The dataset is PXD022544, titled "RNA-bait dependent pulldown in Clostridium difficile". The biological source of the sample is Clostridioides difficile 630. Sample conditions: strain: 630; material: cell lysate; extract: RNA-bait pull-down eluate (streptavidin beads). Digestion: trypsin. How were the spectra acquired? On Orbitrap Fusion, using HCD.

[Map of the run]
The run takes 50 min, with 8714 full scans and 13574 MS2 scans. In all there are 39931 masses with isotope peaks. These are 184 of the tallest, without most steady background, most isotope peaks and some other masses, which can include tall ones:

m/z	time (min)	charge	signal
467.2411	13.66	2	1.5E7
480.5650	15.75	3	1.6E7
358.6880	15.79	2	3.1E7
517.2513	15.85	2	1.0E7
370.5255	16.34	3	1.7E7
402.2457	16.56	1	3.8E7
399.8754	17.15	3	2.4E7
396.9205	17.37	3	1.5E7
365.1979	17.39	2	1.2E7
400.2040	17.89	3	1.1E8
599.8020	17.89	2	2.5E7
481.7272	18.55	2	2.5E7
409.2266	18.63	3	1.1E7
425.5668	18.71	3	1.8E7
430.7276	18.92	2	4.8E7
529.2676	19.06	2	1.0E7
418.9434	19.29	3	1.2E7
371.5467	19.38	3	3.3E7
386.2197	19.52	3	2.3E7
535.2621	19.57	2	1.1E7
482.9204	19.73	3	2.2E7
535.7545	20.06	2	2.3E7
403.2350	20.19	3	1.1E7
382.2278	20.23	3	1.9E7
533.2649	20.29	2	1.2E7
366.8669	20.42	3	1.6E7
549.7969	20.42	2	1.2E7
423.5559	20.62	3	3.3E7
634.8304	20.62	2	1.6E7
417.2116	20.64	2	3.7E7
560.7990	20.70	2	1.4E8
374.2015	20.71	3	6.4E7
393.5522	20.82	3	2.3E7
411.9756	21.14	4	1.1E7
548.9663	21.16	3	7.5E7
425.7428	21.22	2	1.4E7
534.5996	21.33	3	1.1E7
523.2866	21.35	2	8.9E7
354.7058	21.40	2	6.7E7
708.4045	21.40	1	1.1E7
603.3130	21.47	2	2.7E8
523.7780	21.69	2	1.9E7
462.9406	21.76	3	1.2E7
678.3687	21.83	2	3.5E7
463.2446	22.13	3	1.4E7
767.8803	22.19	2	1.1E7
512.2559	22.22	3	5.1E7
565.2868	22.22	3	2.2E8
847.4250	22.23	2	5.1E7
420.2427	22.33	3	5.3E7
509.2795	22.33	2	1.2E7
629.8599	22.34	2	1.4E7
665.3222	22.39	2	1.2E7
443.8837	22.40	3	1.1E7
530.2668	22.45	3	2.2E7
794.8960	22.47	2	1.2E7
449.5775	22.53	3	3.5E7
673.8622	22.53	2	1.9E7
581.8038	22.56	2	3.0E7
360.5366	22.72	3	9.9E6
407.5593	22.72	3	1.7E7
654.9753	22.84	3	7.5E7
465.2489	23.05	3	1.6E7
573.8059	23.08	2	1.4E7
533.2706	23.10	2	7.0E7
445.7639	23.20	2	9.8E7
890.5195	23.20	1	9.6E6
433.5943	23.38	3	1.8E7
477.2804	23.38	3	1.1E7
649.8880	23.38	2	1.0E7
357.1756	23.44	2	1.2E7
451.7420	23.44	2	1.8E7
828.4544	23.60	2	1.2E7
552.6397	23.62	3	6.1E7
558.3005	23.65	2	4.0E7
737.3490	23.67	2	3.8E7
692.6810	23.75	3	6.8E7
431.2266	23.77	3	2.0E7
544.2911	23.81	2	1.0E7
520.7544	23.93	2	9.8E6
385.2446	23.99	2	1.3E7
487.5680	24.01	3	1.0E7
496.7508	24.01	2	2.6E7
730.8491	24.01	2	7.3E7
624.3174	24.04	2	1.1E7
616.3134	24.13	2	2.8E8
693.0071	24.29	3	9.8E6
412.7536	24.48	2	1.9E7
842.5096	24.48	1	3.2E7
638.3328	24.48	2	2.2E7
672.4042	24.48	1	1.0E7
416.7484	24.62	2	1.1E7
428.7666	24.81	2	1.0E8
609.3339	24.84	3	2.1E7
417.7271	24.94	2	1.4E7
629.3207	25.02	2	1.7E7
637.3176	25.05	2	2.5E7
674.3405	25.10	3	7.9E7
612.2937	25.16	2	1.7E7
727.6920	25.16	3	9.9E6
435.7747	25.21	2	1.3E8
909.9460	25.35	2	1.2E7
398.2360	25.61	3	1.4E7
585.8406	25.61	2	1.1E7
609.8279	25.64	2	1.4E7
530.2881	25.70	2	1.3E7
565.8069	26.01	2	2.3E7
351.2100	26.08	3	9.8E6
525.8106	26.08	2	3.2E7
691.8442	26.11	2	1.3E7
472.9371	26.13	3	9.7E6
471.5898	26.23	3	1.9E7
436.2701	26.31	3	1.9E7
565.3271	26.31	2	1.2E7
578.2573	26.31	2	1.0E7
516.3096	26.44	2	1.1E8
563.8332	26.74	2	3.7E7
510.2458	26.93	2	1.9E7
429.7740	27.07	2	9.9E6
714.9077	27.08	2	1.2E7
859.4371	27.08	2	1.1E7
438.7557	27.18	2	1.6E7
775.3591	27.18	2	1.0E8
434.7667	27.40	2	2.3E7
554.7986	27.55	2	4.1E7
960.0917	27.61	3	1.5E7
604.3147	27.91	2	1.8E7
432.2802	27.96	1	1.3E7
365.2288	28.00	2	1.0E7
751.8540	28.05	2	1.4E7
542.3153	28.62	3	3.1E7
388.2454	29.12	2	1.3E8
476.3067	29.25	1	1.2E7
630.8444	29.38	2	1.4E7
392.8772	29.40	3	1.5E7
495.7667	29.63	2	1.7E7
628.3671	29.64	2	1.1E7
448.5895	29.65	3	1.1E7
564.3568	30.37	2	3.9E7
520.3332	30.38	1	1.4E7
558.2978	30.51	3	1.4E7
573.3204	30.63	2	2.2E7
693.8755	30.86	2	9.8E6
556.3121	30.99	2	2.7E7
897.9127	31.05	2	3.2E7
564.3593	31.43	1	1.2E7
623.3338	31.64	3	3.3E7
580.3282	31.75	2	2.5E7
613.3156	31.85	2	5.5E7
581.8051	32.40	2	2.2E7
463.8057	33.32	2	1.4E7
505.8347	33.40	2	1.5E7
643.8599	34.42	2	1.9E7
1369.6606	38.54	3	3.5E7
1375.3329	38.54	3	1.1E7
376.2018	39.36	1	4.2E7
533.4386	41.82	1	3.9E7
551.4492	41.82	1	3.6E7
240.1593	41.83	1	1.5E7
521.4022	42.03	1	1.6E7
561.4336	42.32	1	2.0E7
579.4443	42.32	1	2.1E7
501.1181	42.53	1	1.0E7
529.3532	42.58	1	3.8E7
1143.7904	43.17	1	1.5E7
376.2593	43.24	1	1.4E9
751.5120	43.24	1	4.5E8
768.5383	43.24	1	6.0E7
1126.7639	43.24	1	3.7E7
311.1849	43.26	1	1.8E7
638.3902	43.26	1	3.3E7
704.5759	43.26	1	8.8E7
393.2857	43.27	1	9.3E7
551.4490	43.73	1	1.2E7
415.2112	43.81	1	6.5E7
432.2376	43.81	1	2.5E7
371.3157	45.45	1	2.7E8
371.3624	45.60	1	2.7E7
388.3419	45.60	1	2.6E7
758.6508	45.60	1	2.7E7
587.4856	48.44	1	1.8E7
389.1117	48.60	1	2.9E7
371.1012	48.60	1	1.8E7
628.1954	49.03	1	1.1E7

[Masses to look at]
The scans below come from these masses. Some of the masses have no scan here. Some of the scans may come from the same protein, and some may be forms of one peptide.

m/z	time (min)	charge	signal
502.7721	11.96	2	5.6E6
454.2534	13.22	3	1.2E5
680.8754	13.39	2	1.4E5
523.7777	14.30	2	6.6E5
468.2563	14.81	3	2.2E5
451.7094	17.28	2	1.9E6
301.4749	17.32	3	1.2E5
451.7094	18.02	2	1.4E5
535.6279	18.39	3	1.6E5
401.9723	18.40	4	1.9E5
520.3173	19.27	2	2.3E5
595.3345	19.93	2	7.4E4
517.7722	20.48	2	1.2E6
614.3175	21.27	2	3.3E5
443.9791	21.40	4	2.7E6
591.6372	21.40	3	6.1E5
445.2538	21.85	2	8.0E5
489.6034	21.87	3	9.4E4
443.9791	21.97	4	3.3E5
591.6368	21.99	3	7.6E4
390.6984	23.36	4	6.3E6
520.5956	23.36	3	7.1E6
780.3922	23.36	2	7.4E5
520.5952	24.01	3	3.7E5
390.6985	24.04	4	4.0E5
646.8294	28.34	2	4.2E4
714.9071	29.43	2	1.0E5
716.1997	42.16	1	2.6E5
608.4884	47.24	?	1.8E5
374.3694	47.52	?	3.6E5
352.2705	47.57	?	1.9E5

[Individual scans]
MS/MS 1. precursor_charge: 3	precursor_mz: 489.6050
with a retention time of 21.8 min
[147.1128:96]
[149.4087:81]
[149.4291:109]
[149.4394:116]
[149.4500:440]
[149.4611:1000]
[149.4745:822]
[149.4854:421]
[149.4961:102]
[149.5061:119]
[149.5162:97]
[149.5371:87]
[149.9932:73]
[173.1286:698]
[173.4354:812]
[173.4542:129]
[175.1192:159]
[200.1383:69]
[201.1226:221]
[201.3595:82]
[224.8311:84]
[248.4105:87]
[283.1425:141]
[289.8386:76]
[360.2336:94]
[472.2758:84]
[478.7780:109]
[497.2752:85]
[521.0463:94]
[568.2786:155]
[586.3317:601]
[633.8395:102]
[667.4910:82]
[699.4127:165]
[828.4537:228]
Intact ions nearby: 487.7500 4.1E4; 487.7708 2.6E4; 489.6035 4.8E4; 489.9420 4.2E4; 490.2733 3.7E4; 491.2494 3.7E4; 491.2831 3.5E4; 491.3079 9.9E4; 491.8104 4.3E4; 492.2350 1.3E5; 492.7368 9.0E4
Sequence: TVFYKEIPEKGR [99%]
From: Peptidase, M24 family (CD630_26130, Q182U6)
Assignments: a2 173.1286 | y5 586.3317 | y7 828.4537 | b2 201.1226 | y6 699.4127 | y1 175.1192 | int. FYKE 568.2786 | y8++ 478.7780 | y10++ 633.8395 | y3 360.2336

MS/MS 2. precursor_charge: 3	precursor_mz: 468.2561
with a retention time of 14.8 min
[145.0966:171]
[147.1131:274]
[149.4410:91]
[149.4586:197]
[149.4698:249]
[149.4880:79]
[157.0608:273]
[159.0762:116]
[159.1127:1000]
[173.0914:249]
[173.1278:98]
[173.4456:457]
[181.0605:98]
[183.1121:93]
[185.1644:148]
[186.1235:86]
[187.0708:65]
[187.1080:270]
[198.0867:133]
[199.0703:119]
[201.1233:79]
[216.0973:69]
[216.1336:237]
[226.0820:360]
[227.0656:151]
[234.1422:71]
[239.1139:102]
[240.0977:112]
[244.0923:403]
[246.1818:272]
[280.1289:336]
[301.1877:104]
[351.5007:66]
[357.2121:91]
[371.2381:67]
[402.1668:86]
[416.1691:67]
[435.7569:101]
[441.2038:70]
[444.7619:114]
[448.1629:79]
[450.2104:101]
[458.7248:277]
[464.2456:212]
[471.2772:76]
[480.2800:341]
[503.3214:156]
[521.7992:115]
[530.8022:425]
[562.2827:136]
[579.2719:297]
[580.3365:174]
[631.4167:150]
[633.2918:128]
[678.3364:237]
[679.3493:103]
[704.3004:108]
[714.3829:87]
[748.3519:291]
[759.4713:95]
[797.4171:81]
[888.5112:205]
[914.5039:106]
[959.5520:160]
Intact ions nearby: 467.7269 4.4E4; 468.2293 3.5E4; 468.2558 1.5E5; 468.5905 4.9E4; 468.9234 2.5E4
Sequence: [Acetyl]-SNVTAEQKKEVK [99%]
From: Nitrite and sulfite reductase subunit (CD630_17960, Q187A4)
Assignments: y9++ 530.8022 | b2 244.0923 | b2-H2O 226.0820 | y8++ 480.2800 | y1 147.1131 | y2 246.1818 | y7 888.5112 | y10++ 580.3365 | y8 959.5520 | y4 503.3214 | b2-NH3 227.0656 | y5 631.4167 | y9-H2O++ 521.7992 | y7++ 444.7619 | y7-H2O++ 435.7569 | y6 759.4713 | y3-H2O 357.2121 | y8-H2O++ 471.2772 | a2 216.0973 | y6-H2O++ 371.2381

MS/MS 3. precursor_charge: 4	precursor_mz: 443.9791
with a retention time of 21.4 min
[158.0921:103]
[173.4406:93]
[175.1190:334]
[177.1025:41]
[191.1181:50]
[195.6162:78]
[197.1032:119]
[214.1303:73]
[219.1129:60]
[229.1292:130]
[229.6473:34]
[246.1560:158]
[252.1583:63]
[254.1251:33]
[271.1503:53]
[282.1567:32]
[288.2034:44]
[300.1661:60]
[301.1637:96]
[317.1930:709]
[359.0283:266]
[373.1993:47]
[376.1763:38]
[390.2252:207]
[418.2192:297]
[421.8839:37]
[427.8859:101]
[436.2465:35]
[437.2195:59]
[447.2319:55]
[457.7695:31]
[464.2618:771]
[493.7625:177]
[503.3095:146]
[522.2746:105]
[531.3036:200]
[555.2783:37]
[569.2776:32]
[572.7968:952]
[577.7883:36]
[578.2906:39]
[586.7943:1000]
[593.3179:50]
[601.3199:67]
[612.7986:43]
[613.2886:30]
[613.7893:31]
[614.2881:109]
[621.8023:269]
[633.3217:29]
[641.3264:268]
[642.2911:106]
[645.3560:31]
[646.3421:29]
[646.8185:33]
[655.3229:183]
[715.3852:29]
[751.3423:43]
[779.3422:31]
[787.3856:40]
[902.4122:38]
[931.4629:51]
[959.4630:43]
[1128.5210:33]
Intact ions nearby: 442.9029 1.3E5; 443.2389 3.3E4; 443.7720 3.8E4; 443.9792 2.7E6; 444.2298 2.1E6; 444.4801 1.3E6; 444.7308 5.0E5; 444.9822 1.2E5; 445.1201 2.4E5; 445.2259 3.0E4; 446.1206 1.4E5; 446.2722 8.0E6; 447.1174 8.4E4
Sequence: GRGFLPSRDGEHFAAR [99%]
From: Nitrite and sulfite reductase subunit (CD630_17960, Q187A4)
Assignments: b11++ 586.7943 | y4 464.2618 | y3 317.1930 | y1 175.1190 | b4 418.2192 | y11++ 621.8023 | a4 390.2252 | b5 531.3036 | b12++ 655.3229 | b9++ 493.7625 | y2 246.1560 | a5 503.3095 | y2-NH3 229.1292 | b2-NH3 197.1032 | b10++ 522.2746 | y1-NH3 158.0921 | y5++ 301.1637 | b2 214.1303 | y5 601.3199 | y3-NH3 300.1661 | int. FA 219.1129 | b12+++ 437.2195 | y4-NH3 447.2319 | b3 271.1503 | int. FA-CO 191.1181 | y11-H2O++ 612.7986 | y7 787.3856 | b11-H2O++ isotope 578.2906 | y8 902.4122 | b11-H2O++ 577.7883 | b8++ 436.2465 | y10-NH3 1128.5210 | b3-NH3 254.1251 | y11-NH3++ isotope 613.7893 | y11-NH3++ 613.2886 | b7 715.3852

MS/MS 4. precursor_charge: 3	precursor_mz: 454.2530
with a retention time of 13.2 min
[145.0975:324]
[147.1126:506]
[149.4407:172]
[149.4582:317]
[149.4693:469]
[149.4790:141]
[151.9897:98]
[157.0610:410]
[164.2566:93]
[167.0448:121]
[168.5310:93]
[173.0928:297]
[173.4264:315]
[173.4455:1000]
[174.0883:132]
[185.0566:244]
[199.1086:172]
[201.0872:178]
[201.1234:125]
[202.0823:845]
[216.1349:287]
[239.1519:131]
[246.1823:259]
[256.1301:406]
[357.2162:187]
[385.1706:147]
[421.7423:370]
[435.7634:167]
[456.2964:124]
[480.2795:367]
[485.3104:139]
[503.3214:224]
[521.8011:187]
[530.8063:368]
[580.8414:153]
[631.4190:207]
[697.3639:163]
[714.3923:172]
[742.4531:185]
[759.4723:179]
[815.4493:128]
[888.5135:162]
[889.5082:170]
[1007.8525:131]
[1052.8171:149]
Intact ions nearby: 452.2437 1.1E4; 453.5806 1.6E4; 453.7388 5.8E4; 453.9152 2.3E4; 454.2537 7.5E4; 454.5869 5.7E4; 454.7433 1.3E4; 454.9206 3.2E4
Compared with scan 2, this peptide measures about 42.01 Da lighter. Shared peaks include scan 2's y1, y2, y4, y5, y6, y7, y8++ and y9++. Shifted by that mass: scan 2's b2 to 202.0823.
Sequence: SNVTAEQKKEVK [99%]
From: Nitrite and sulfite reductase subunit (CD630_17960, Q187A4)
Assignments: b2 202.0823 | y1 147.1126 | y9++ 530.8063 | y8++ 480.2795 | int. TA-CO 145.0975 | int. TA 173.0928 | y2 246.1823 | b2-NH3 185.0566 | y4 503.3214 | y5 631.4190 | y9-H2O++ 521.8011 | y3-H2O 357.2162 | y6-NH3 742.4531 | y6 759.4723 | int. AE 201.0872 | y7 888.5135 | b4-NH3 385.1706 | y4-H2O 485.3104 | a2 174.0883 | int. VT 201.1234

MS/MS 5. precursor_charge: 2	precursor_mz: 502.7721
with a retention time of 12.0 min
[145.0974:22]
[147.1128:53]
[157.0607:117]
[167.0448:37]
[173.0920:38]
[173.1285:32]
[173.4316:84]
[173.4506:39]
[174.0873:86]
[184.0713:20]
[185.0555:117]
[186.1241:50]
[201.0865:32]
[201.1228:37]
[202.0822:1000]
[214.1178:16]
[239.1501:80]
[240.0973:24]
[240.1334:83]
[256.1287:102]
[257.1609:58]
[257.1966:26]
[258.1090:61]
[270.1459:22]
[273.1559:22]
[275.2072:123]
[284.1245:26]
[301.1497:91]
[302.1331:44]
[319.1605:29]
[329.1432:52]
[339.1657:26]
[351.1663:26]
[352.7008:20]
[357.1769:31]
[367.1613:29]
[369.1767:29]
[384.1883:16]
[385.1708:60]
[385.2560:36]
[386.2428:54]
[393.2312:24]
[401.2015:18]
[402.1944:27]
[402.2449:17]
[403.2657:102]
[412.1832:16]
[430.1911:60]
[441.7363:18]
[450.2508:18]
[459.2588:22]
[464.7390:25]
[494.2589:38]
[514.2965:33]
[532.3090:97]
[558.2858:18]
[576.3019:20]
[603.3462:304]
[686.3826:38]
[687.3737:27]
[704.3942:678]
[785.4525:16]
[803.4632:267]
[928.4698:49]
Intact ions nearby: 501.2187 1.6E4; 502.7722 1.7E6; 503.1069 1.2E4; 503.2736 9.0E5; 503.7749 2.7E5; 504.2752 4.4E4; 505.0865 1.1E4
Relative to scan 4, this peptide measures about 356.21 Da lighter. The peaks in common include scan 4's b2 and y1. Moved by the same mass, divided by the ion's charge: that scan's y5 to 275.2072 (y2 here), y6 to 403.2657 (y3 here), y7 to 532.3090 (y4 here), y9++ to 352.7008 (y6++ here).
Sequence: SNVTAEQKK [99%]
From: Nitrite and sulfite reductase subunit (CD630_17960, Q187A4)
Assignments: b2 202.0822 | y6 704.3942 | y5 603.3462 | y7 803.4632 | y2 275.2072 | b2-NH3 185.0555 | y3 403.2657 | y4 532.3090 | b3 301.1497 | a2 174.0873 | int. EQ 258.1090 | int. TAEQ 430.1911 | b4-NH3 385.1708 | int. QK 257.1609 | y3-NH3 386.2428 | y1 147.1128 | int. AEQ 329.1432 | int. NV-CO 186.1241 | int. TAE 302.1331 | prec-NH3++ 494.2589 | y6-H2O 686.3826 | int. TA 173.0920 | int. VT 201.1228 | y3-H2O 385.2560 | y4-H2O 514.2965 | int. VT-CO 173.1285 | int. AE 201.0865 | y6-NH3 687.3737 | b4 402.1944 | b3-NH3 284.1245 | y2-H2O 257.1966 | y7-H2O++ 393.2312 | int. EQ-H2O 240.0973 | y8++ 459.2588 | int. TA-CO 145.0974 | a3 273.1559 | b2-H2O 184.0713 | y6++ 352.7008 | int. VTAE 401.2015 | y8-H2O++ 450.2508 | b4-H2O 384.1883 | y7-H2O 785.4525 | int. NV 214.1178

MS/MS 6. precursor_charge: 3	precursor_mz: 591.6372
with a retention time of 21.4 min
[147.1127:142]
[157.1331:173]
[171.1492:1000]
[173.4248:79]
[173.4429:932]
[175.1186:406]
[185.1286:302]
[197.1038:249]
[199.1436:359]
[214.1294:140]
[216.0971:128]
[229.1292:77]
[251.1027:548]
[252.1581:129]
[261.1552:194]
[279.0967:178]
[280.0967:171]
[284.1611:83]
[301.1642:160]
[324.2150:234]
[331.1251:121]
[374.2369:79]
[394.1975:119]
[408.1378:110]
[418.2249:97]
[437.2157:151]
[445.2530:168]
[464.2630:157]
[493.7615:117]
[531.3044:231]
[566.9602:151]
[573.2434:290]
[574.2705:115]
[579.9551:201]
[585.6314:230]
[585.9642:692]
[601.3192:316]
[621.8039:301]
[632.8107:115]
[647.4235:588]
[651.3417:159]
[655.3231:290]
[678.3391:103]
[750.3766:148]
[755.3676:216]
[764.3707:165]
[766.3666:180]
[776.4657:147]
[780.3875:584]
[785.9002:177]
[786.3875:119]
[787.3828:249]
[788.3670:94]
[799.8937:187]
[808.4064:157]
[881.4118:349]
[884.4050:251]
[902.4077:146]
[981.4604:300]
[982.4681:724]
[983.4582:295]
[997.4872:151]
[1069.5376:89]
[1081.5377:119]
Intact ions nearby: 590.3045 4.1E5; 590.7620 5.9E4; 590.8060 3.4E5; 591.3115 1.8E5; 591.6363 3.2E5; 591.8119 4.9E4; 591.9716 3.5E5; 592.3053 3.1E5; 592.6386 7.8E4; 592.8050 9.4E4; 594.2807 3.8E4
Same neutral mass as scan 3, at another charge and at about the same time. Shared peaks include scan 3's b12++, y1, y4, y5, y5++, y7, y8 and y11++.
Sequence: GRGFLPSRDGEHFAAR [99%]
From: Nitrite and sulfite reductase subunit (CD630_17960, Q187A4)
Assignments: prec-NH3+++ 585.9642 | y14++ 780.3875 | y1 175.1186 | y5 601.3192 | y11++ 621.8039 | b12++ 655.3231 | y8-H2O 884.4050 | b2-NH3 197.1038 | y7 787.3828 | b5 531.3044 | prec-H2O+++ 585.6314 | b14-H2O++ 755.3676 | b15++ 799.8937 | b14++ 764.3707 | y5++ 301.1642 | y4 464.2630 | y8 902.4077 | b2 214.1294 | y7++ 394.1975 | b9++ 493.7615 | y12++ 678.3391 | b4 418.2249 | y2-NH3 229.1292
Another precursor seems to contribute: VVTNDYNLNK, charge 2, m/z 590.30; its peaks: y1 147.1127 | b2 199.1436 | y2 261.1552 | y3 374.2369 | y5 651.3417 | y6 766.3666 | y8 981.4604

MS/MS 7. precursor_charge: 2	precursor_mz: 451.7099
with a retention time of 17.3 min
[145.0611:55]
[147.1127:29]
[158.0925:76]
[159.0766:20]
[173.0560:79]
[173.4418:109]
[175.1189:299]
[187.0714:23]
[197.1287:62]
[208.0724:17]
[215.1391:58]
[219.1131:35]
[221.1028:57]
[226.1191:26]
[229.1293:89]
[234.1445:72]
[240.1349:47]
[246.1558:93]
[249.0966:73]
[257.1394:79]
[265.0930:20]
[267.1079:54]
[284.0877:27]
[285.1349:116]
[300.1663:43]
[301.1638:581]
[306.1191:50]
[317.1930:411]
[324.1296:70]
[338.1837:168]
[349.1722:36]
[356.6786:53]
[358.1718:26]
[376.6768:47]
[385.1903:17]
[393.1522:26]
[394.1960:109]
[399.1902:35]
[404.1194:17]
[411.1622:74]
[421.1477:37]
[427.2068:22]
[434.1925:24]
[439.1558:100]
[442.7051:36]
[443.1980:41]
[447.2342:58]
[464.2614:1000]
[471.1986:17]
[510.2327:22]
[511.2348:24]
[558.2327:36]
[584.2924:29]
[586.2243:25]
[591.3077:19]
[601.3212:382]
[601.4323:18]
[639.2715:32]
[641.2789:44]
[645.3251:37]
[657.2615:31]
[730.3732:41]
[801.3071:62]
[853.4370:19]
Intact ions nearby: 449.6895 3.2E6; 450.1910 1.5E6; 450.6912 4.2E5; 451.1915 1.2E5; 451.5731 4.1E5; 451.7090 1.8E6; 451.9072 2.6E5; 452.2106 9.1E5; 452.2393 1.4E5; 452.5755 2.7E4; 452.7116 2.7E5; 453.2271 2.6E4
Against scan 3, the neutral mass is about 870.48 Da lighter. The peaks in common include that scan's y1, y2, y3, y4, y5 and y5++.
Sequence: DGEHFAAR [99%]
From: Nitrite and sulfite reductase subunit (CD630_17960, Q187A4)
Assignments: y4 464.2614 | y5++ 301.1638 | y3 317.1930 | y5 601.3212 | y1 175.1189 | int. HF 285.1349 | y7++ 394.1960 | b4 439.1558 | y2 246.1558 | y2-NH3 229.1293 | int. HF-CO 257.1394 | b2 173.0560 | y1-NH3 158.0925 | a4 411.1622 | int. EH-H2O 249.0966 | int. GEH 324.1296 | y4-NH3 447.2342 | a2 145.0611 | int. EH 267.1079 | y6-H2O++ 356.6786 | int. GEH-H2O 306.1191 | y3-NH3 300.1663 | prec-NH3++ 443.1980 | b4-H2O 421.1477 | prec-H2O++ 442.7051 | a5 558.2327 | int. FA 219.1131 | b6 657.2615 | y5-NH3 584.2924 | b3-H2O 284.0877 | b5 586.2243 | int. GE 187.0714 | int. HFAA 427.2068 | int. GE-CO 159.0766 | int. GEHF 471.1986 | y7-H2O++ 385.1903

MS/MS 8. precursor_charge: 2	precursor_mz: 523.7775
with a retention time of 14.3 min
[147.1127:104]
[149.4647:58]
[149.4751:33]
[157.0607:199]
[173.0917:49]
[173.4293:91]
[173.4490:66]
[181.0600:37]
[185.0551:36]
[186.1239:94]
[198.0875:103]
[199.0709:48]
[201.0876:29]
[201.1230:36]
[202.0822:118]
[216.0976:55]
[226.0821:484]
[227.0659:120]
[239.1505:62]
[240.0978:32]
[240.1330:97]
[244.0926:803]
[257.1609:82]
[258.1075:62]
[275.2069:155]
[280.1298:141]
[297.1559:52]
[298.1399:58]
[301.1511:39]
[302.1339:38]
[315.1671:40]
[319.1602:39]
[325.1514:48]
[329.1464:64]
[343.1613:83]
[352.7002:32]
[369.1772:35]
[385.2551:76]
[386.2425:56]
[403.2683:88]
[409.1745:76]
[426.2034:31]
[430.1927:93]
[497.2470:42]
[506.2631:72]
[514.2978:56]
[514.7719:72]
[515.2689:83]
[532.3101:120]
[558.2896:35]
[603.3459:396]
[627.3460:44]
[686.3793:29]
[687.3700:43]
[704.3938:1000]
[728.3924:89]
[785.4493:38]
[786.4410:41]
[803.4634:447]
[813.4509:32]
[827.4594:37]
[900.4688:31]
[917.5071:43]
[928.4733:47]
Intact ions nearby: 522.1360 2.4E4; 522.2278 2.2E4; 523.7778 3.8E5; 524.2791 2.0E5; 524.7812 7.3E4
Compared with scan 5, the neutral mass is about 42.01 Da heavier. Recurring here: scan 5's y1, y2, y3, y4, y5, y6, y6++ and y7. Moved by the same mass: scan 5's b2 to 244.0926, b3 to 343.1613.
Sequence: [Acetyl]-SNVTAEQKK [99%]
From: Nitrite and sulfite reductase subunit (CD630_17960, Q187A4)
Assignments: y6 704.3938 | b2 244.0926 | b2-H2O 226.0821 | y7 803.4634 | y5 603.3459 | y2 275.2069 | y4 532.3101 | b2-NH3 227.0659 | y1 147.1127 | int. TAEQ 430.1927 | y3 403.2683 | b3 343.1613 | prec-NH3++ 515.2689 | int. QK 257.1609 | y3-H2O 385.2551 | prec-H2O++ 514.7719 | int. AEQ 329.1464 | int. EQ 258.1075 | y3-NH3 386.2425 | y4-H2O 514.2978 | a2 216.0976 | int. TA 173.0917 | b3-H2O 325.1514 | y6-NH3 687.3700 | y8 917.5071 | y7-NH3 786.4410 | a3 315.1671 | y7-H2O 785.4493 | int. TAE 302.1339 | int. VT 201.1230 | int. EQ-H2O 240.0978 | y6++ 352.7002 | y6-H2O 686.3793 | int. AE 201.0876

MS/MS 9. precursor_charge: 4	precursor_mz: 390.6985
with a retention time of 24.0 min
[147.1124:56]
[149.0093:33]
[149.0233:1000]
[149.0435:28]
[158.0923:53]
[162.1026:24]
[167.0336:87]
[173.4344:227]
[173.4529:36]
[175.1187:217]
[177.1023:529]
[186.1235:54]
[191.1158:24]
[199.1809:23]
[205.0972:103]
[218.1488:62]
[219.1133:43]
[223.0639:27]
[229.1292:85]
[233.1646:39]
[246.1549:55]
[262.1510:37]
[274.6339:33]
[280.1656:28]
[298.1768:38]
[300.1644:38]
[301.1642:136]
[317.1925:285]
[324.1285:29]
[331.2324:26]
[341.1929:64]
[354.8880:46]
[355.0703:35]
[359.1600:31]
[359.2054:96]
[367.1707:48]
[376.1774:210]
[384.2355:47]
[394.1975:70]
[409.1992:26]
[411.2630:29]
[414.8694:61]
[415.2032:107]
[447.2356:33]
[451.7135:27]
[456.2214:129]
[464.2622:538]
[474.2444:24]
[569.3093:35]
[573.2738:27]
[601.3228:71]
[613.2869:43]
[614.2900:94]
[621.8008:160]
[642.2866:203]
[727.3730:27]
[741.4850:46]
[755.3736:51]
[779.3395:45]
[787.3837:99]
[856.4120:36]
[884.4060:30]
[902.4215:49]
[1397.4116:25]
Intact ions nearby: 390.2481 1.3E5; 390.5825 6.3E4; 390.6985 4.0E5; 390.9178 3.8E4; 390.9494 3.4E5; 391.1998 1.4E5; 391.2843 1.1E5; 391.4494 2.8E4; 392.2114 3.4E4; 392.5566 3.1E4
Compared with scan 3, this peptide measures about 213.12 Da lighter. Recurring here: scan 3's y2, y3, y4, y5, y5++, y7, y8 and y11++. Moved by the same mass: scan 3's b4 to 205.0972 (b2 here).
Sequence: GFLPSRDGEHFAAR [99%]
From: Nitrite and sulfite reductase subunit (CD630_17960, Q187A4)
Assignments: y4 464.2622 | a2 177.1023 | y3 317.1925 | y1 175.1187 | int. PSRDGE 642.2866 | y11++ 621.8008 | y5++ 301.1642 | int. PSRD 456.2214 | b11+++ 415.2032 | b2 205.0972 | y7 787.3837 | y2-NH3 229.1292 | y5 601.3228 | y7++ 394.1975 | int. PSR 341.1929 | y11+++ 414.8694 | y2 246.1549 | y1-NH3 158.0923 | b7-H2O 755.3736 | y8 902.4215 | int. FA 219.1133 | b11-H2O++ 613.2869 | int. LPS 298.1768 | y3-NH3 300.1644 | y4-NH3 447.2356 | y8-H2O 884.4060 | int. GEH 324.1285 | int. LPS-H2O 280.1656 | y10++ 573.2738 | y8++ 451.7135 | int. FA-CO 191.1158

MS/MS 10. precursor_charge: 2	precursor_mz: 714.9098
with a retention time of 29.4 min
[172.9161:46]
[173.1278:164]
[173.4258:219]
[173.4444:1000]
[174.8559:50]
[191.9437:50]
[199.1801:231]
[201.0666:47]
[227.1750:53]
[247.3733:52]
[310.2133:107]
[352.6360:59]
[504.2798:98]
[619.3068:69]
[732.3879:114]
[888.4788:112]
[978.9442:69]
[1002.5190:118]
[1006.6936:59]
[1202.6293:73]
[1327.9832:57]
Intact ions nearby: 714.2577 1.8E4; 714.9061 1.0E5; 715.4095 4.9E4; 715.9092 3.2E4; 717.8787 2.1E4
Sequence: IITVNGVIN[Deamidated]ASQAK [85%]
From: Nitrite and sulfite reductase subunit (CD630_17960, Q187A4)
Assignments: a2 199.1801 | y10 1002.5190 | y7 732.3879 | y9 888.4788 | b3-H2O 310.2133 | y5 504.2798 | y12 1202.6293 | y6 619.3068 | b2 227.1750

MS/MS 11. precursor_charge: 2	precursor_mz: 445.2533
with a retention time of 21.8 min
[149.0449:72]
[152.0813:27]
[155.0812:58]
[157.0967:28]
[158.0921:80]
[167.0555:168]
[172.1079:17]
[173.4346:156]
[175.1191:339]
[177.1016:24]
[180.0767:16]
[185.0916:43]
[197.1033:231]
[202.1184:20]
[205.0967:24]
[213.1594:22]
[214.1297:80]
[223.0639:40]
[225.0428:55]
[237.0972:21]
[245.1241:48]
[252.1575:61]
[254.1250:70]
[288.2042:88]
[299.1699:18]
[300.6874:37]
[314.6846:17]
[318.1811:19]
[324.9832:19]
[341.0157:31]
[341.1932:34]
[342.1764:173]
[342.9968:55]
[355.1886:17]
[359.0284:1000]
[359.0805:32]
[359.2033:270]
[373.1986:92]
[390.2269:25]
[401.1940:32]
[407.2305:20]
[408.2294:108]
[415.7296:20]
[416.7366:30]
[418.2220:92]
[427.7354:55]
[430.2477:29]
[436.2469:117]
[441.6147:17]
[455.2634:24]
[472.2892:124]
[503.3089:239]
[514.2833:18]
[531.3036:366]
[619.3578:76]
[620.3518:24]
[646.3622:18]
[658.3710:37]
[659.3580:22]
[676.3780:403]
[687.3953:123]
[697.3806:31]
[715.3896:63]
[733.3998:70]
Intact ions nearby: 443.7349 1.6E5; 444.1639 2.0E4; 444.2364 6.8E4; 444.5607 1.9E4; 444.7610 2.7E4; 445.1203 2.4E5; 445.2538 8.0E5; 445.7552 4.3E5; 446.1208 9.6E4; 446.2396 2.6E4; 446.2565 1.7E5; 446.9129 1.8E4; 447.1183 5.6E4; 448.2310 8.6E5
Relative to scan 3, this peptide measures about 883.40 Da lighter. The peaks in common include scan 3's b2, b4, b5, b7 and y1.
Sequence: GRGFLPSR [99%]
From: Nitrite and sulfite reductase subunit (CD630_17960, Q187A4)
Assignments: y6 676.3780 | b5 531.3036 | y1 175.1191 | y3 359.2033 | a5 503.3089 | b2-NH3 197.1033 | y3-NH3 342.1764 | y4 472.2892 | a7 687.3953 | prec-H2O++ 436.2469 | y7-NH3++ 408.2294 | b4 418.2220 | b2 214.1297 | y1-NH3 158.0921 | y5 619.3578 | b3-NH3 254.1250 | b7 715.3896 | y2-NH3 245.1241 | int. PS 185.0916 | y6-H2O 658.3710 | y3-H2O 341.1932 | b4-NH3 401.1940 | b7-H2O 697.3806 | int. PS-CO 157.0967 | a4 390.2269 | y4-NH3 455.2634 | int. GF 205.0967 | int. GF-CO 177.1016 | y6-NH3 659.3580 | int. GFL 318.1811 | b5-NH3 514.2833 | b6++ 314.6846

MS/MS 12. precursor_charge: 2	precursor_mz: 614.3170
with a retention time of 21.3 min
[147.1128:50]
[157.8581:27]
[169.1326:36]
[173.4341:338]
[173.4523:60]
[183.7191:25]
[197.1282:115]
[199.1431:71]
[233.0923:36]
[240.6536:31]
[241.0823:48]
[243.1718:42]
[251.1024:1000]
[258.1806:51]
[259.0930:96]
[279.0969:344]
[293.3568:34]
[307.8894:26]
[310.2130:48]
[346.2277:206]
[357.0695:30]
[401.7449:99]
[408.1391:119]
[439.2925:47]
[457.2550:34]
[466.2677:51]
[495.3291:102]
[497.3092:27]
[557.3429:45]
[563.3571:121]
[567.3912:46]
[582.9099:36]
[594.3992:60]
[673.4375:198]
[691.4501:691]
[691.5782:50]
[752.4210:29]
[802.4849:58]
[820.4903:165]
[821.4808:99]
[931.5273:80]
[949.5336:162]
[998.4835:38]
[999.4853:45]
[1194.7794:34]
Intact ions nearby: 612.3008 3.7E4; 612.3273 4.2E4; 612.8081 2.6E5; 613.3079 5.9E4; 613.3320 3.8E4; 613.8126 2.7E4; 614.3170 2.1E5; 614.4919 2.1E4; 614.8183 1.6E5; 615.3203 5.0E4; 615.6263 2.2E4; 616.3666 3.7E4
Sequence: none found

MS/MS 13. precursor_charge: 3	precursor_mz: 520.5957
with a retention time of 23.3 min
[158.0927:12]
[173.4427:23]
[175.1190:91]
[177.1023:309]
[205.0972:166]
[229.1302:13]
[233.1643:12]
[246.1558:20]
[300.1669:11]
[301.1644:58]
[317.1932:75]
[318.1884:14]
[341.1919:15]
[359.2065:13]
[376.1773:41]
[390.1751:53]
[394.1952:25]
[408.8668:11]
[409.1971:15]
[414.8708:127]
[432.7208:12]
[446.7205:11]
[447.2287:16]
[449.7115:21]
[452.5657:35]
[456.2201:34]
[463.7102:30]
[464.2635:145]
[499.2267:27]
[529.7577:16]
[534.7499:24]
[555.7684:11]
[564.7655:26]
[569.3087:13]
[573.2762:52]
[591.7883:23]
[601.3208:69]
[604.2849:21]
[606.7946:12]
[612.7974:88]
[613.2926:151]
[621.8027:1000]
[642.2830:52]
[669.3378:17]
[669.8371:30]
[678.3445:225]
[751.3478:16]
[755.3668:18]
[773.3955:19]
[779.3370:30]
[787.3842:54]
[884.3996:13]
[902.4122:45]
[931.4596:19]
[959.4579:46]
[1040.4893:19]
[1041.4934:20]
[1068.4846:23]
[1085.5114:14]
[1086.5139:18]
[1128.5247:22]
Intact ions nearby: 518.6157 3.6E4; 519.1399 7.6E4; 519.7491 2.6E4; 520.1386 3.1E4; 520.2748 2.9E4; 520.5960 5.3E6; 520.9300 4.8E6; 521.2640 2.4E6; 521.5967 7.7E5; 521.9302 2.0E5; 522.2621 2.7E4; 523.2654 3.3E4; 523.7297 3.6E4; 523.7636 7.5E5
Same neutral mass as scan 9, in a different charge state. The peaks in common include scan 9's y5, y5++, y7, y7++, y8, y10++, y11++ and y11+++.
Sequence: GFLPSRDGEHFAAR [99%]
From: Nitrite and sulfite reductase subunit (CD630_17960, Q187A4)
Assignments: y11++ 621.8027 | a2 177.1023 | y12++ 678.3445 | b2 205.0972 | b11-H2O++ 613.2926 | y4 464.2635 | y11+++ 414.8708 | y1 175.1190 | y11-H2O++ 612.7974 | y3 317.1932 | y5 601.3208 | y5++ 301.1644 | y7 787.3842 | y10++ 573.2762 | int. PSRDGE 642.2830 | b9 959.4579 | y8 902.4122 | y12+++ 452.5657 | int. PSRD 456.2201 | y12-NH3++ 669.8371 | y10-NH3++ 564.7655 | y7++ 394.1952 | y10-NH3 1128.5247 | y2 246.1558 | y9-NH3 1041.4934 | a9 931.4596 | b7 773.3955 | y12-H2O++ 669.3378 | y9++ 529.7577 | int. PSR 341.1919 | y8-H2O 884.3996 | y2-NH3 229.1302 | y1-NH3 158.0927 | b3-H2O 300.1669

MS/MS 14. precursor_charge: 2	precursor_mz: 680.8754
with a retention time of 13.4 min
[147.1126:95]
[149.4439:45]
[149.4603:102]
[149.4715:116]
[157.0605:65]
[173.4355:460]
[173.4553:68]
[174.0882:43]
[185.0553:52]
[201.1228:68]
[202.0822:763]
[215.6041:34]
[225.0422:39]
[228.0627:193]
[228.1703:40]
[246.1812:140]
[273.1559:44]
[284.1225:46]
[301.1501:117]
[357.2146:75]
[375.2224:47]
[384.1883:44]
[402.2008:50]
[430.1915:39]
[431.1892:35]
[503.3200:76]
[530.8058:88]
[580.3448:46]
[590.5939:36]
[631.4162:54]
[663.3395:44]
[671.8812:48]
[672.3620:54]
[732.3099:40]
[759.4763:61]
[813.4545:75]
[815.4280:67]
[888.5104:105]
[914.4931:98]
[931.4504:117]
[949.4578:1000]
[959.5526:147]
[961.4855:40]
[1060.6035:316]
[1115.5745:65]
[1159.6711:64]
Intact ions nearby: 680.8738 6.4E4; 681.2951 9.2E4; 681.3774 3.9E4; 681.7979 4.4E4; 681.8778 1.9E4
Same neutral mass as scan 4, in a different charge state and at about the same time. Shared peaks include scan 4's b2, y1, y2, y4, y5, y6, y7 and y9++.
Sequence: SNVTAEQKKEVK [99%]
From: Nitrite and sulfite reductase subunit (CD630_17960, Q187A4)
Assignments: b2 202.0822 | y9 1060.6035 | y8 959.5526 | y2 246.1812 | b3 301.1501 | y7 888.5104 | y1 147.1126 | y9++ 530.8058 | y4 503.3200 | y3-H2O 357.2146 | int. VT 201.1228 | b10 1115.5745 | y10 1159.6711 | y6 759.4763 | y5 631.4162 | prec-NH3++ 672.3620 | b2-NH3 185.0553 | b4 402.2008 | prec-H2O++ 671.8812 | y3 375.2224 | y10++ 580.3448 | b3-NH3 284.1225 | a3 273.1559 | b4-H2O 384.1883 | a2 174.0882 | y2-H2O 228.1703 | int. TAEQ 430.1915

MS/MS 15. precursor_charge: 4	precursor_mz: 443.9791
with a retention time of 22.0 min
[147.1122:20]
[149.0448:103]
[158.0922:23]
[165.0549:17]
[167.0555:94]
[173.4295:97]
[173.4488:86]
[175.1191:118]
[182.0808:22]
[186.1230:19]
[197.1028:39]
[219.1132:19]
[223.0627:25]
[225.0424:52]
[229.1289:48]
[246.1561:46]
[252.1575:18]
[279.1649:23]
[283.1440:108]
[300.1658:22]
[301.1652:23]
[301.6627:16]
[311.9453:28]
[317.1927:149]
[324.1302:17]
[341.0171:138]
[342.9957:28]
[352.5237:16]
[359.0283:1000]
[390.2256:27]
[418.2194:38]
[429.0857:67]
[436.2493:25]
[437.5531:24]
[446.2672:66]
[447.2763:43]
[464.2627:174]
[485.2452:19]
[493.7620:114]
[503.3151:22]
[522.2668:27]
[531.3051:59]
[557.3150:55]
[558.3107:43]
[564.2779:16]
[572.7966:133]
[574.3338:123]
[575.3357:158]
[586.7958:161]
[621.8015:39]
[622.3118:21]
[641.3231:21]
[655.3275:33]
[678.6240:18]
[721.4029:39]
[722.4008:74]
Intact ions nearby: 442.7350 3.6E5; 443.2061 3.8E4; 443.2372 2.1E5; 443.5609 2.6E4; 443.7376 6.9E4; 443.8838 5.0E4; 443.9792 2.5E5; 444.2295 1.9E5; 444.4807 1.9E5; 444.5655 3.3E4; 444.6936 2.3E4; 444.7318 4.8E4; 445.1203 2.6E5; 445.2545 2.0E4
The same precursor as scan 3. The peaks in common include that scan's b11++, b12++, y1, y2, y3, y4, y5++ and y11++.
Sequence: GRGFLPSRDGEHFAAR [99%]
From: Nitrite and sulfite reductase subunit (CD630_17960, Q187A4)
Assignments: y4 464.2627 | b11++ 586.7958 | y3 317.1927 | y1 175.1191 | b9++ 493.7620 | b5 531.3051 | y2-NH3 229.1289 | y2 246.1561 | b2-NH3 197.1028 | y11++ 621.8015 | b4 418.2194 | b12++ 655.3275 | b10++ 522.2668 | a4 390.2256 | b8++ 436.2493 | y5++ 301.1652 | y1-NH3 158.0922 | y3-NH3 300.1658 | b9-NH3++ 485.2452 | int. GEH 324.1302 | y10-H2O++ 564.2779

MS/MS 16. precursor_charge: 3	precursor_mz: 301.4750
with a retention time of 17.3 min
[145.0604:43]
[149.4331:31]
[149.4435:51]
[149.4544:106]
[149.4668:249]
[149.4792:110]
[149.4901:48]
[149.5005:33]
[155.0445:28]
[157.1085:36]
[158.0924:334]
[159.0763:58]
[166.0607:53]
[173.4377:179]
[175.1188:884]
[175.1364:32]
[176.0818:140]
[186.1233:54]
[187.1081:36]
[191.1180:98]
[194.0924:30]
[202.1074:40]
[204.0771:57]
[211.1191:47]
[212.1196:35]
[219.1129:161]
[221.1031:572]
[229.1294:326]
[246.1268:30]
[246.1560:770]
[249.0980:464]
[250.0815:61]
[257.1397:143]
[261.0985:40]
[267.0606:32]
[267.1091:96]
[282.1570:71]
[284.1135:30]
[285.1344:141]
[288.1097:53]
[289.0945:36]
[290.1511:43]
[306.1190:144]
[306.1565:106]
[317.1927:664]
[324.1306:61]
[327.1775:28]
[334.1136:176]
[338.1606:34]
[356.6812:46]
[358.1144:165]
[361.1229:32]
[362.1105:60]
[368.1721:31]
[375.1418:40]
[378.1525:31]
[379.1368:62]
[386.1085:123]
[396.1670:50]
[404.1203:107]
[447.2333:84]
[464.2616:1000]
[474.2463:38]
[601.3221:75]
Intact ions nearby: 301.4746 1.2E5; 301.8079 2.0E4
Same neutral mass as scan 7, at another charge and at about the same time. Shared peaks include that scan's y1, y2, y3, y4 and y5.
Sequence: DGEHFAAR [99%]
From: Nitrite and sulfite reductase subunit (CD630_17960, Q187A4)
Assignments: y4 464.2616 | y1 175.1188 | y2 246.1560 | y3 317.1927 | int. EH-H2O 249.0980 | y1-NH3 158.0924 | y2-NH3 229.1294 | int. FA 219.1129 | int. GEH-H2O 306.1190 | int. HF-CO 257.1397 | int. HF 285.1344 | int. FA-CO 191.1180 | int. EH 267.1091 | y4-NH3 447.2333 | y5 601.3221 | int. GEH 324.1306 | y6-H2O++ 356.6812 | int. FAA 290.1511 | a2 145.0604 | y1-H2O 157.1085 | b2-H2O 155.0445

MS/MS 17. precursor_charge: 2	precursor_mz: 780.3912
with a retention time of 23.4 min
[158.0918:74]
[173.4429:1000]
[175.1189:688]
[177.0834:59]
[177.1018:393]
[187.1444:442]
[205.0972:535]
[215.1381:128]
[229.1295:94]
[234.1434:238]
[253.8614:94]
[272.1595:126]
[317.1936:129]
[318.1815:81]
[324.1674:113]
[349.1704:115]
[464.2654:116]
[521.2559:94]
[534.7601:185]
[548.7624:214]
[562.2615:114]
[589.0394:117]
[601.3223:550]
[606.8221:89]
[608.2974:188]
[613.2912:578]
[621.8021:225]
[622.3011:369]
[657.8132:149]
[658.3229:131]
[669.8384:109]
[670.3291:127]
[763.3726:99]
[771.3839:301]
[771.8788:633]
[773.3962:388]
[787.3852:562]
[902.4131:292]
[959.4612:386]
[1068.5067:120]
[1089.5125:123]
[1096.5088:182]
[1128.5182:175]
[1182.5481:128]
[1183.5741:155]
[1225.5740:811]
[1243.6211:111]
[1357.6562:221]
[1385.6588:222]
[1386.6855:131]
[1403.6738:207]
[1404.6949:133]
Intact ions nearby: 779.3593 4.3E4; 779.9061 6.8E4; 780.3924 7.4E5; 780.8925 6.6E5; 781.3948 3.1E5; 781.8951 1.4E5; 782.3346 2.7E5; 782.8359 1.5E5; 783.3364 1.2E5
Same neutral mass as scan 13, in a different charge state and at about the same time. Shared peaks include scan 13's b9, y1, y3, y4, y5, y7, y8 and y11++.
Sequence: GFLPSRDGEHFAAR [99%]
From: Nitrite and sulfite reductase subunit (CD630_17960, Q187A4)
Assignments: b11-H2O 1225.5740 | y1 175.1189 | prec-NH3++ 771.8788 | b11-H2O++ 613.2912 | y7 787.3852 | y5 601.3223 | b2 205.0972 | a2 177.1018 | b7 773.3962 | b9 959.4612 | b11++ 622.3011 | prec-H2O++ 771.3839 | y8 902.4131 | y11++ 621.8021 | b13 1385.6588 | b10++ 548.7624 | b10 1096.5088 | y10-NH3 1128.5182 | b12++ 657.8132 | y3 317.1936 | y4 464.2654 | y12-NH3++ 669.8384 | y2-NH3 229.1295 | b3 318.1815 | y1-NH3 158.0918

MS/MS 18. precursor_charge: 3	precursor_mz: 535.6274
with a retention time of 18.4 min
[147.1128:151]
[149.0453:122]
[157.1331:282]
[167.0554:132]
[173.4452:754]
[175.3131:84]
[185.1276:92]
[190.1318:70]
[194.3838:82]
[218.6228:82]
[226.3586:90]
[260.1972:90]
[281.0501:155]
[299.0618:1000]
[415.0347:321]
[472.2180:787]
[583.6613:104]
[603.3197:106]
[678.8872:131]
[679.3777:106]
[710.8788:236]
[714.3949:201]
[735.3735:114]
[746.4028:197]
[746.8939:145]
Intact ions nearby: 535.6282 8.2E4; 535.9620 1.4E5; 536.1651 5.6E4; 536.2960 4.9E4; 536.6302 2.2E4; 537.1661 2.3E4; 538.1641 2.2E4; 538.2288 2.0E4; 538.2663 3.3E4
Sequence: IASKLNDKAM[Oxidation]EQLK [90%]
From: Peptidase, M24 family (CD630_26130, Q182U6)
Assignments: a2 157.1331 | y12++ 710.8788 | y13-CH4SO++ 714.3949 | y13++ 746.4028 | y1 147.1128 | y6 735.3735 | y10++ 603.3197 | b2 185.1276 | y2 260.1972

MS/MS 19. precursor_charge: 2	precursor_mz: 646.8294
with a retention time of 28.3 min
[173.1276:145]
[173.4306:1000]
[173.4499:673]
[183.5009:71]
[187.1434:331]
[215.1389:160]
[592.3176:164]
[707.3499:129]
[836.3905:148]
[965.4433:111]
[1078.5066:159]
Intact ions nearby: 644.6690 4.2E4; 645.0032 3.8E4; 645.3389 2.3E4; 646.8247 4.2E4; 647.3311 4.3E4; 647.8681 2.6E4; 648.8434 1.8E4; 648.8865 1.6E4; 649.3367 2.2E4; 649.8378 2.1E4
Sequence: TILEEDGFNVR [99%]
From: Sirohydrochlorin cobaltochelatase (cbiK, A0AAX3H2L1)
Assignments: a2 187.1434 | y5 592.3176 | b2 215.1389 | y9 1078.5066 | y7 836.3905 | y6 707.3499 | y8 965.4433

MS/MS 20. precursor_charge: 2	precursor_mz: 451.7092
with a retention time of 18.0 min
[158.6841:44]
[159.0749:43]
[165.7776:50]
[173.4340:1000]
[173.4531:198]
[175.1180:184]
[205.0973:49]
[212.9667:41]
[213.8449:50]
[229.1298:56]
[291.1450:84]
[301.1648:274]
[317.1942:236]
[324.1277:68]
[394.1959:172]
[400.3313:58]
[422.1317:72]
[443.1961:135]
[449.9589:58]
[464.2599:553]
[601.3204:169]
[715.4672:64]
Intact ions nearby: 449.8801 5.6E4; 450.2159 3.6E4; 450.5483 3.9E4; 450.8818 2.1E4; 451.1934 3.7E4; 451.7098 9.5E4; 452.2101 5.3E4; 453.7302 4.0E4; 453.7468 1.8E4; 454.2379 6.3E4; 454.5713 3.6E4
Same neutral mass as scan 16, in a different charge state. Shared peaks include scan 16's y1, y3, y4 and y5.
Sequence: DGEHFAAR [99%]
From: Nitrite and sulfite reductase subunit (CD630_17960, Q187A4)
Assignments: y4 464.2599 | y5++ 301.1648 | y3 317.1942 | y1 175.1180 | y7++ 394.1959 | y5 601.3204 | prec-NH3++ 443.1961 | int. GEH 324.1277 | y2-NH3 229.1298

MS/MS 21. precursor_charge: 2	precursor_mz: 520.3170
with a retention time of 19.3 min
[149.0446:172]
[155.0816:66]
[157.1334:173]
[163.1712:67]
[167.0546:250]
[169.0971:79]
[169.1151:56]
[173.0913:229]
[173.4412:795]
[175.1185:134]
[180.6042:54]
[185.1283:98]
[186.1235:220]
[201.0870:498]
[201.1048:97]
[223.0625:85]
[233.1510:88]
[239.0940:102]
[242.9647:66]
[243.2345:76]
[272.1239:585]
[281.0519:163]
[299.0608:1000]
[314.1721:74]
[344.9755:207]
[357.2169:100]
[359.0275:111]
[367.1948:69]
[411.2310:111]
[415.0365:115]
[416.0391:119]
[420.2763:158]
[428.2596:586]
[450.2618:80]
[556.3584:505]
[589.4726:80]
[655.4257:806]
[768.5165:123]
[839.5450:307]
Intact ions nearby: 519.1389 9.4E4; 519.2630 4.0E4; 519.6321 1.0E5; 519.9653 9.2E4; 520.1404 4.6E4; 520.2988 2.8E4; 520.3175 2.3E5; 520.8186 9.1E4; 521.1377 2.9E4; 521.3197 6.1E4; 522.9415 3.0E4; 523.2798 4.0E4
Sequence: AEAIVKPGVR [99%]
From: Peptidase, M24 family (CD630_26130, Q182U6)
Assignments: y6 655.4257 | y4 428.2596 | b3 272.1239 | y5 556.3584 | b2 201.0870 | y8 839.5450 | a2 173.0913 | int. AI-CO 157.1334 | y8++ 420.2763 | y1 175.1185 | y7 768.5165 | y4-NH3 411.2310 | int. AI 185.1283 | int. EAI 314.1721 | b4-H2O 367.1948 | int. PG 155.0816

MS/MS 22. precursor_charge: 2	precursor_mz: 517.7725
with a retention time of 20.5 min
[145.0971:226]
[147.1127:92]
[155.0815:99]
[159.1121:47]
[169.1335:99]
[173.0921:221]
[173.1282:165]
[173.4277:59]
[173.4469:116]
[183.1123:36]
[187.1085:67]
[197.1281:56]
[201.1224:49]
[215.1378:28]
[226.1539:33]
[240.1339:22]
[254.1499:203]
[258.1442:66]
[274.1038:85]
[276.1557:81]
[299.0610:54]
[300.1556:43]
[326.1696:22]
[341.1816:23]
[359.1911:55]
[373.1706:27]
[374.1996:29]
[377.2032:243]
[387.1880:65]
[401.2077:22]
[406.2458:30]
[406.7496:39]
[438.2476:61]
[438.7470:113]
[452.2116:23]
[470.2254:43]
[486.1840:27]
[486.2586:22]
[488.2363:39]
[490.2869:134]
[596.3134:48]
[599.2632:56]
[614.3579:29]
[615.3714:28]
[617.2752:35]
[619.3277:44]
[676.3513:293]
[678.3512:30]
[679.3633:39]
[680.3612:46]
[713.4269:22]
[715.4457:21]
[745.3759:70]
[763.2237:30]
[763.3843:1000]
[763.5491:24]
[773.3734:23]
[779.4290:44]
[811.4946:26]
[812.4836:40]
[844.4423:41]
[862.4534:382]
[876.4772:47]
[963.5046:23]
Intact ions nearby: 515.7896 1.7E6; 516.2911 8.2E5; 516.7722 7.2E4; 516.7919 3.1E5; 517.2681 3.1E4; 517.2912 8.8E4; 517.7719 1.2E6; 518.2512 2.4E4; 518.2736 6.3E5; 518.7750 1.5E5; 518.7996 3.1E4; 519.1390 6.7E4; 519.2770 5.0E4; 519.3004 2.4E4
Sequence: ATVSGELTEK [99%]
From: Peptidase, M24 family (CD630_26130, Q182U6)
Assignments: y7 763.3843 | y8 862.4534 | y6 676.3513 | y3 377.2032 | a2 145.0971 | b2 173.0921 | b3-H2O 254.1499 | int. TV-CO 173.1282 | y4 490.2869 | b2-H2O 155.0815 | y1 147.1127 | int. SGE 274.1038 | y2 276.1557 | y7-H2O 745.3759 | int. VS 187.1085 | y2-H2O 258.1442 | int. SGEL 387.1880 | int. LT-H2O 197.1281 | b4 359.1911 | int. TV 201.1224 | int. VS-CO 159.1121 | y5 619.3277 | int. GEL 300.1556 | y8-H2O 844.4423 | int. TV-H2O 183.1123 | int. LT 215.1378 | int. VSGE 373.1706 | y9 963.5046 | b4-H2O 341.1816

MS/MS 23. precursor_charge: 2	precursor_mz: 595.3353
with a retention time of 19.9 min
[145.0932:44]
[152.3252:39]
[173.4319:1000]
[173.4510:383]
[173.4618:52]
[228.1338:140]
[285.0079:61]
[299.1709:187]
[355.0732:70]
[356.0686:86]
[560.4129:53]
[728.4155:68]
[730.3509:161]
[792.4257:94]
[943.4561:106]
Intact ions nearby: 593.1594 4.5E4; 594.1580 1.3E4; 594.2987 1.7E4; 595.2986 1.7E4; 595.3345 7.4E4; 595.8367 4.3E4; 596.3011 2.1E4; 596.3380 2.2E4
Sequence: LNAVLEQM[Oxidation]KK [80%]
From: Peptidase, M24 family (CD630_26130, Q182U6), if the peptide is right
Assignments: b3 299.1709 | b2 228.1338 | y6 792.4257

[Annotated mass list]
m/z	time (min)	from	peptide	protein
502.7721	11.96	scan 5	SNVTAEQKK	Nitrite and sulfite reductase subunit (Q187A4)
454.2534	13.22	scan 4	SNVTAEQKKEVK	Nitrite and sulfite reductase subunit (Q187A4)
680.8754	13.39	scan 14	SNVTAEQKKEVK	Nitrite and sulfite reductase subunit (Q187A4)
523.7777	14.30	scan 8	[Acetyl]-SNVTAEQKK	Nitrite and sulfite reductase subunit (Q187A4)
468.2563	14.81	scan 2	[Acetyl]-SNVTAEQKKEVK	Nitrite and sulfite reductase subunit (Q187A4)
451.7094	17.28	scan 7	DGEHFAAR	Nitrite and sulfite reductase subunit (Q187A4)
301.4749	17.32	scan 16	DGEHFAAR	Nitrite and sulfite reductase subunit (Q187A4)
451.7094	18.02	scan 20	DGEHFAAR	Nitrite and sulfite reductase subunit (Q187A4)
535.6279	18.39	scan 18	IASKLNDKAM[Oxidation]EQLK	Peptidase, M24 family (Q182U6)
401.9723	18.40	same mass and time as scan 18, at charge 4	IASKLNDKAM[Oxidation]EQLK	Peptidase, M24 family (Q182U6)
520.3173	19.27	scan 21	AEAIVKPGVR	Peptidase, M24 family (Q182U6)
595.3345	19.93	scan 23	LNAVLEQM[Oxidation]KK (uncertain)	Peptidase, M24 family (Q182U6), if the peptide is right
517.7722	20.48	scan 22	ATVSGELTEK	Peptidase, M24 family (Q182U6)
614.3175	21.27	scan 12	no label	-
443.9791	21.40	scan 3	GRGFLPSRDGEHFAAR	Nitrite and sulfite reductase subunit (Q187A4)
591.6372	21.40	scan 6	GRGFLPSRDGEHFAAR	Nitrite and sulfite reductase subunit (Q187A4)
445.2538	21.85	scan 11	GRGFLPSR	Nitrite and sulfite reductase subunit (Q187A4)
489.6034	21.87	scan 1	TVFYKEIPEKGR	Peptidase, M24 family (Q182U6)
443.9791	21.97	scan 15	GRGFLPSRDGEHFAAR	Nitrite and sulfite reductase subunit (Q187A4)
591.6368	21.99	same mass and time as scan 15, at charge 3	GRGFLPSRDGEHFAAR	Nitrite and sulfite reductase subunit (Q187A4)
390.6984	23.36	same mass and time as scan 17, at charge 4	GFLPSRDGEHFAAR	Nitrite and sulfite reductase subunit (Q187A4)
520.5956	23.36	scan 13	GFLPSRDGEHFAAR	Nitrite and sulfite reductase subunit (Q187A4)
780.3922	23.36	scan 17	GFLPSRDGEHFAAR	Nitrite and sulfite reductase subunit (Q187A4)
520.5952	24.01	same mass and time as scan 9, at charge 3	GFLPSRDGEHFAAR	Nitrite and sulfite reductase subunit (Q187A4)
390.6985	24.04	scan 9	GFLPSRDGEHFAAR	Nitrite and sulfite reductase subunit (Q187A4)
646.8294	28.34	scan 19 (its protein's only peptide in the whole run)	TILEEDGFNVR	cbiK (rests on one peptide)
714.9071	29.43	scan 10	IITVNGVIN[Deamidated]ASQAK	Nitrite and sulfite reductase subunit (Q187A4)
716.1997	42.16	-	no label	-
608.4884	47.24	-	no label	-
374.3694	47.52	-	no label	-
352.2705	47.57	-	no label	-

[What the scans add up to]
- Scans 1, 18, 21 and 22: 4 peptides of Peptidase, M24 family (CD630_26130, Q182U6). These scans cover residues 142-165, 231-242 and 255-264 of its 358 residues. Scan 23 may belong here too.
- Scans 2, 3, 4, 5, 6, 7, 8, 9, 10, 11, 13, 14, 15, 16, 17 and 20: 7 peptides of Nitrite and sulfite reductase subunit (CD630_17960, Q187A4). These scans cover residues 2-43 of its 315 residues.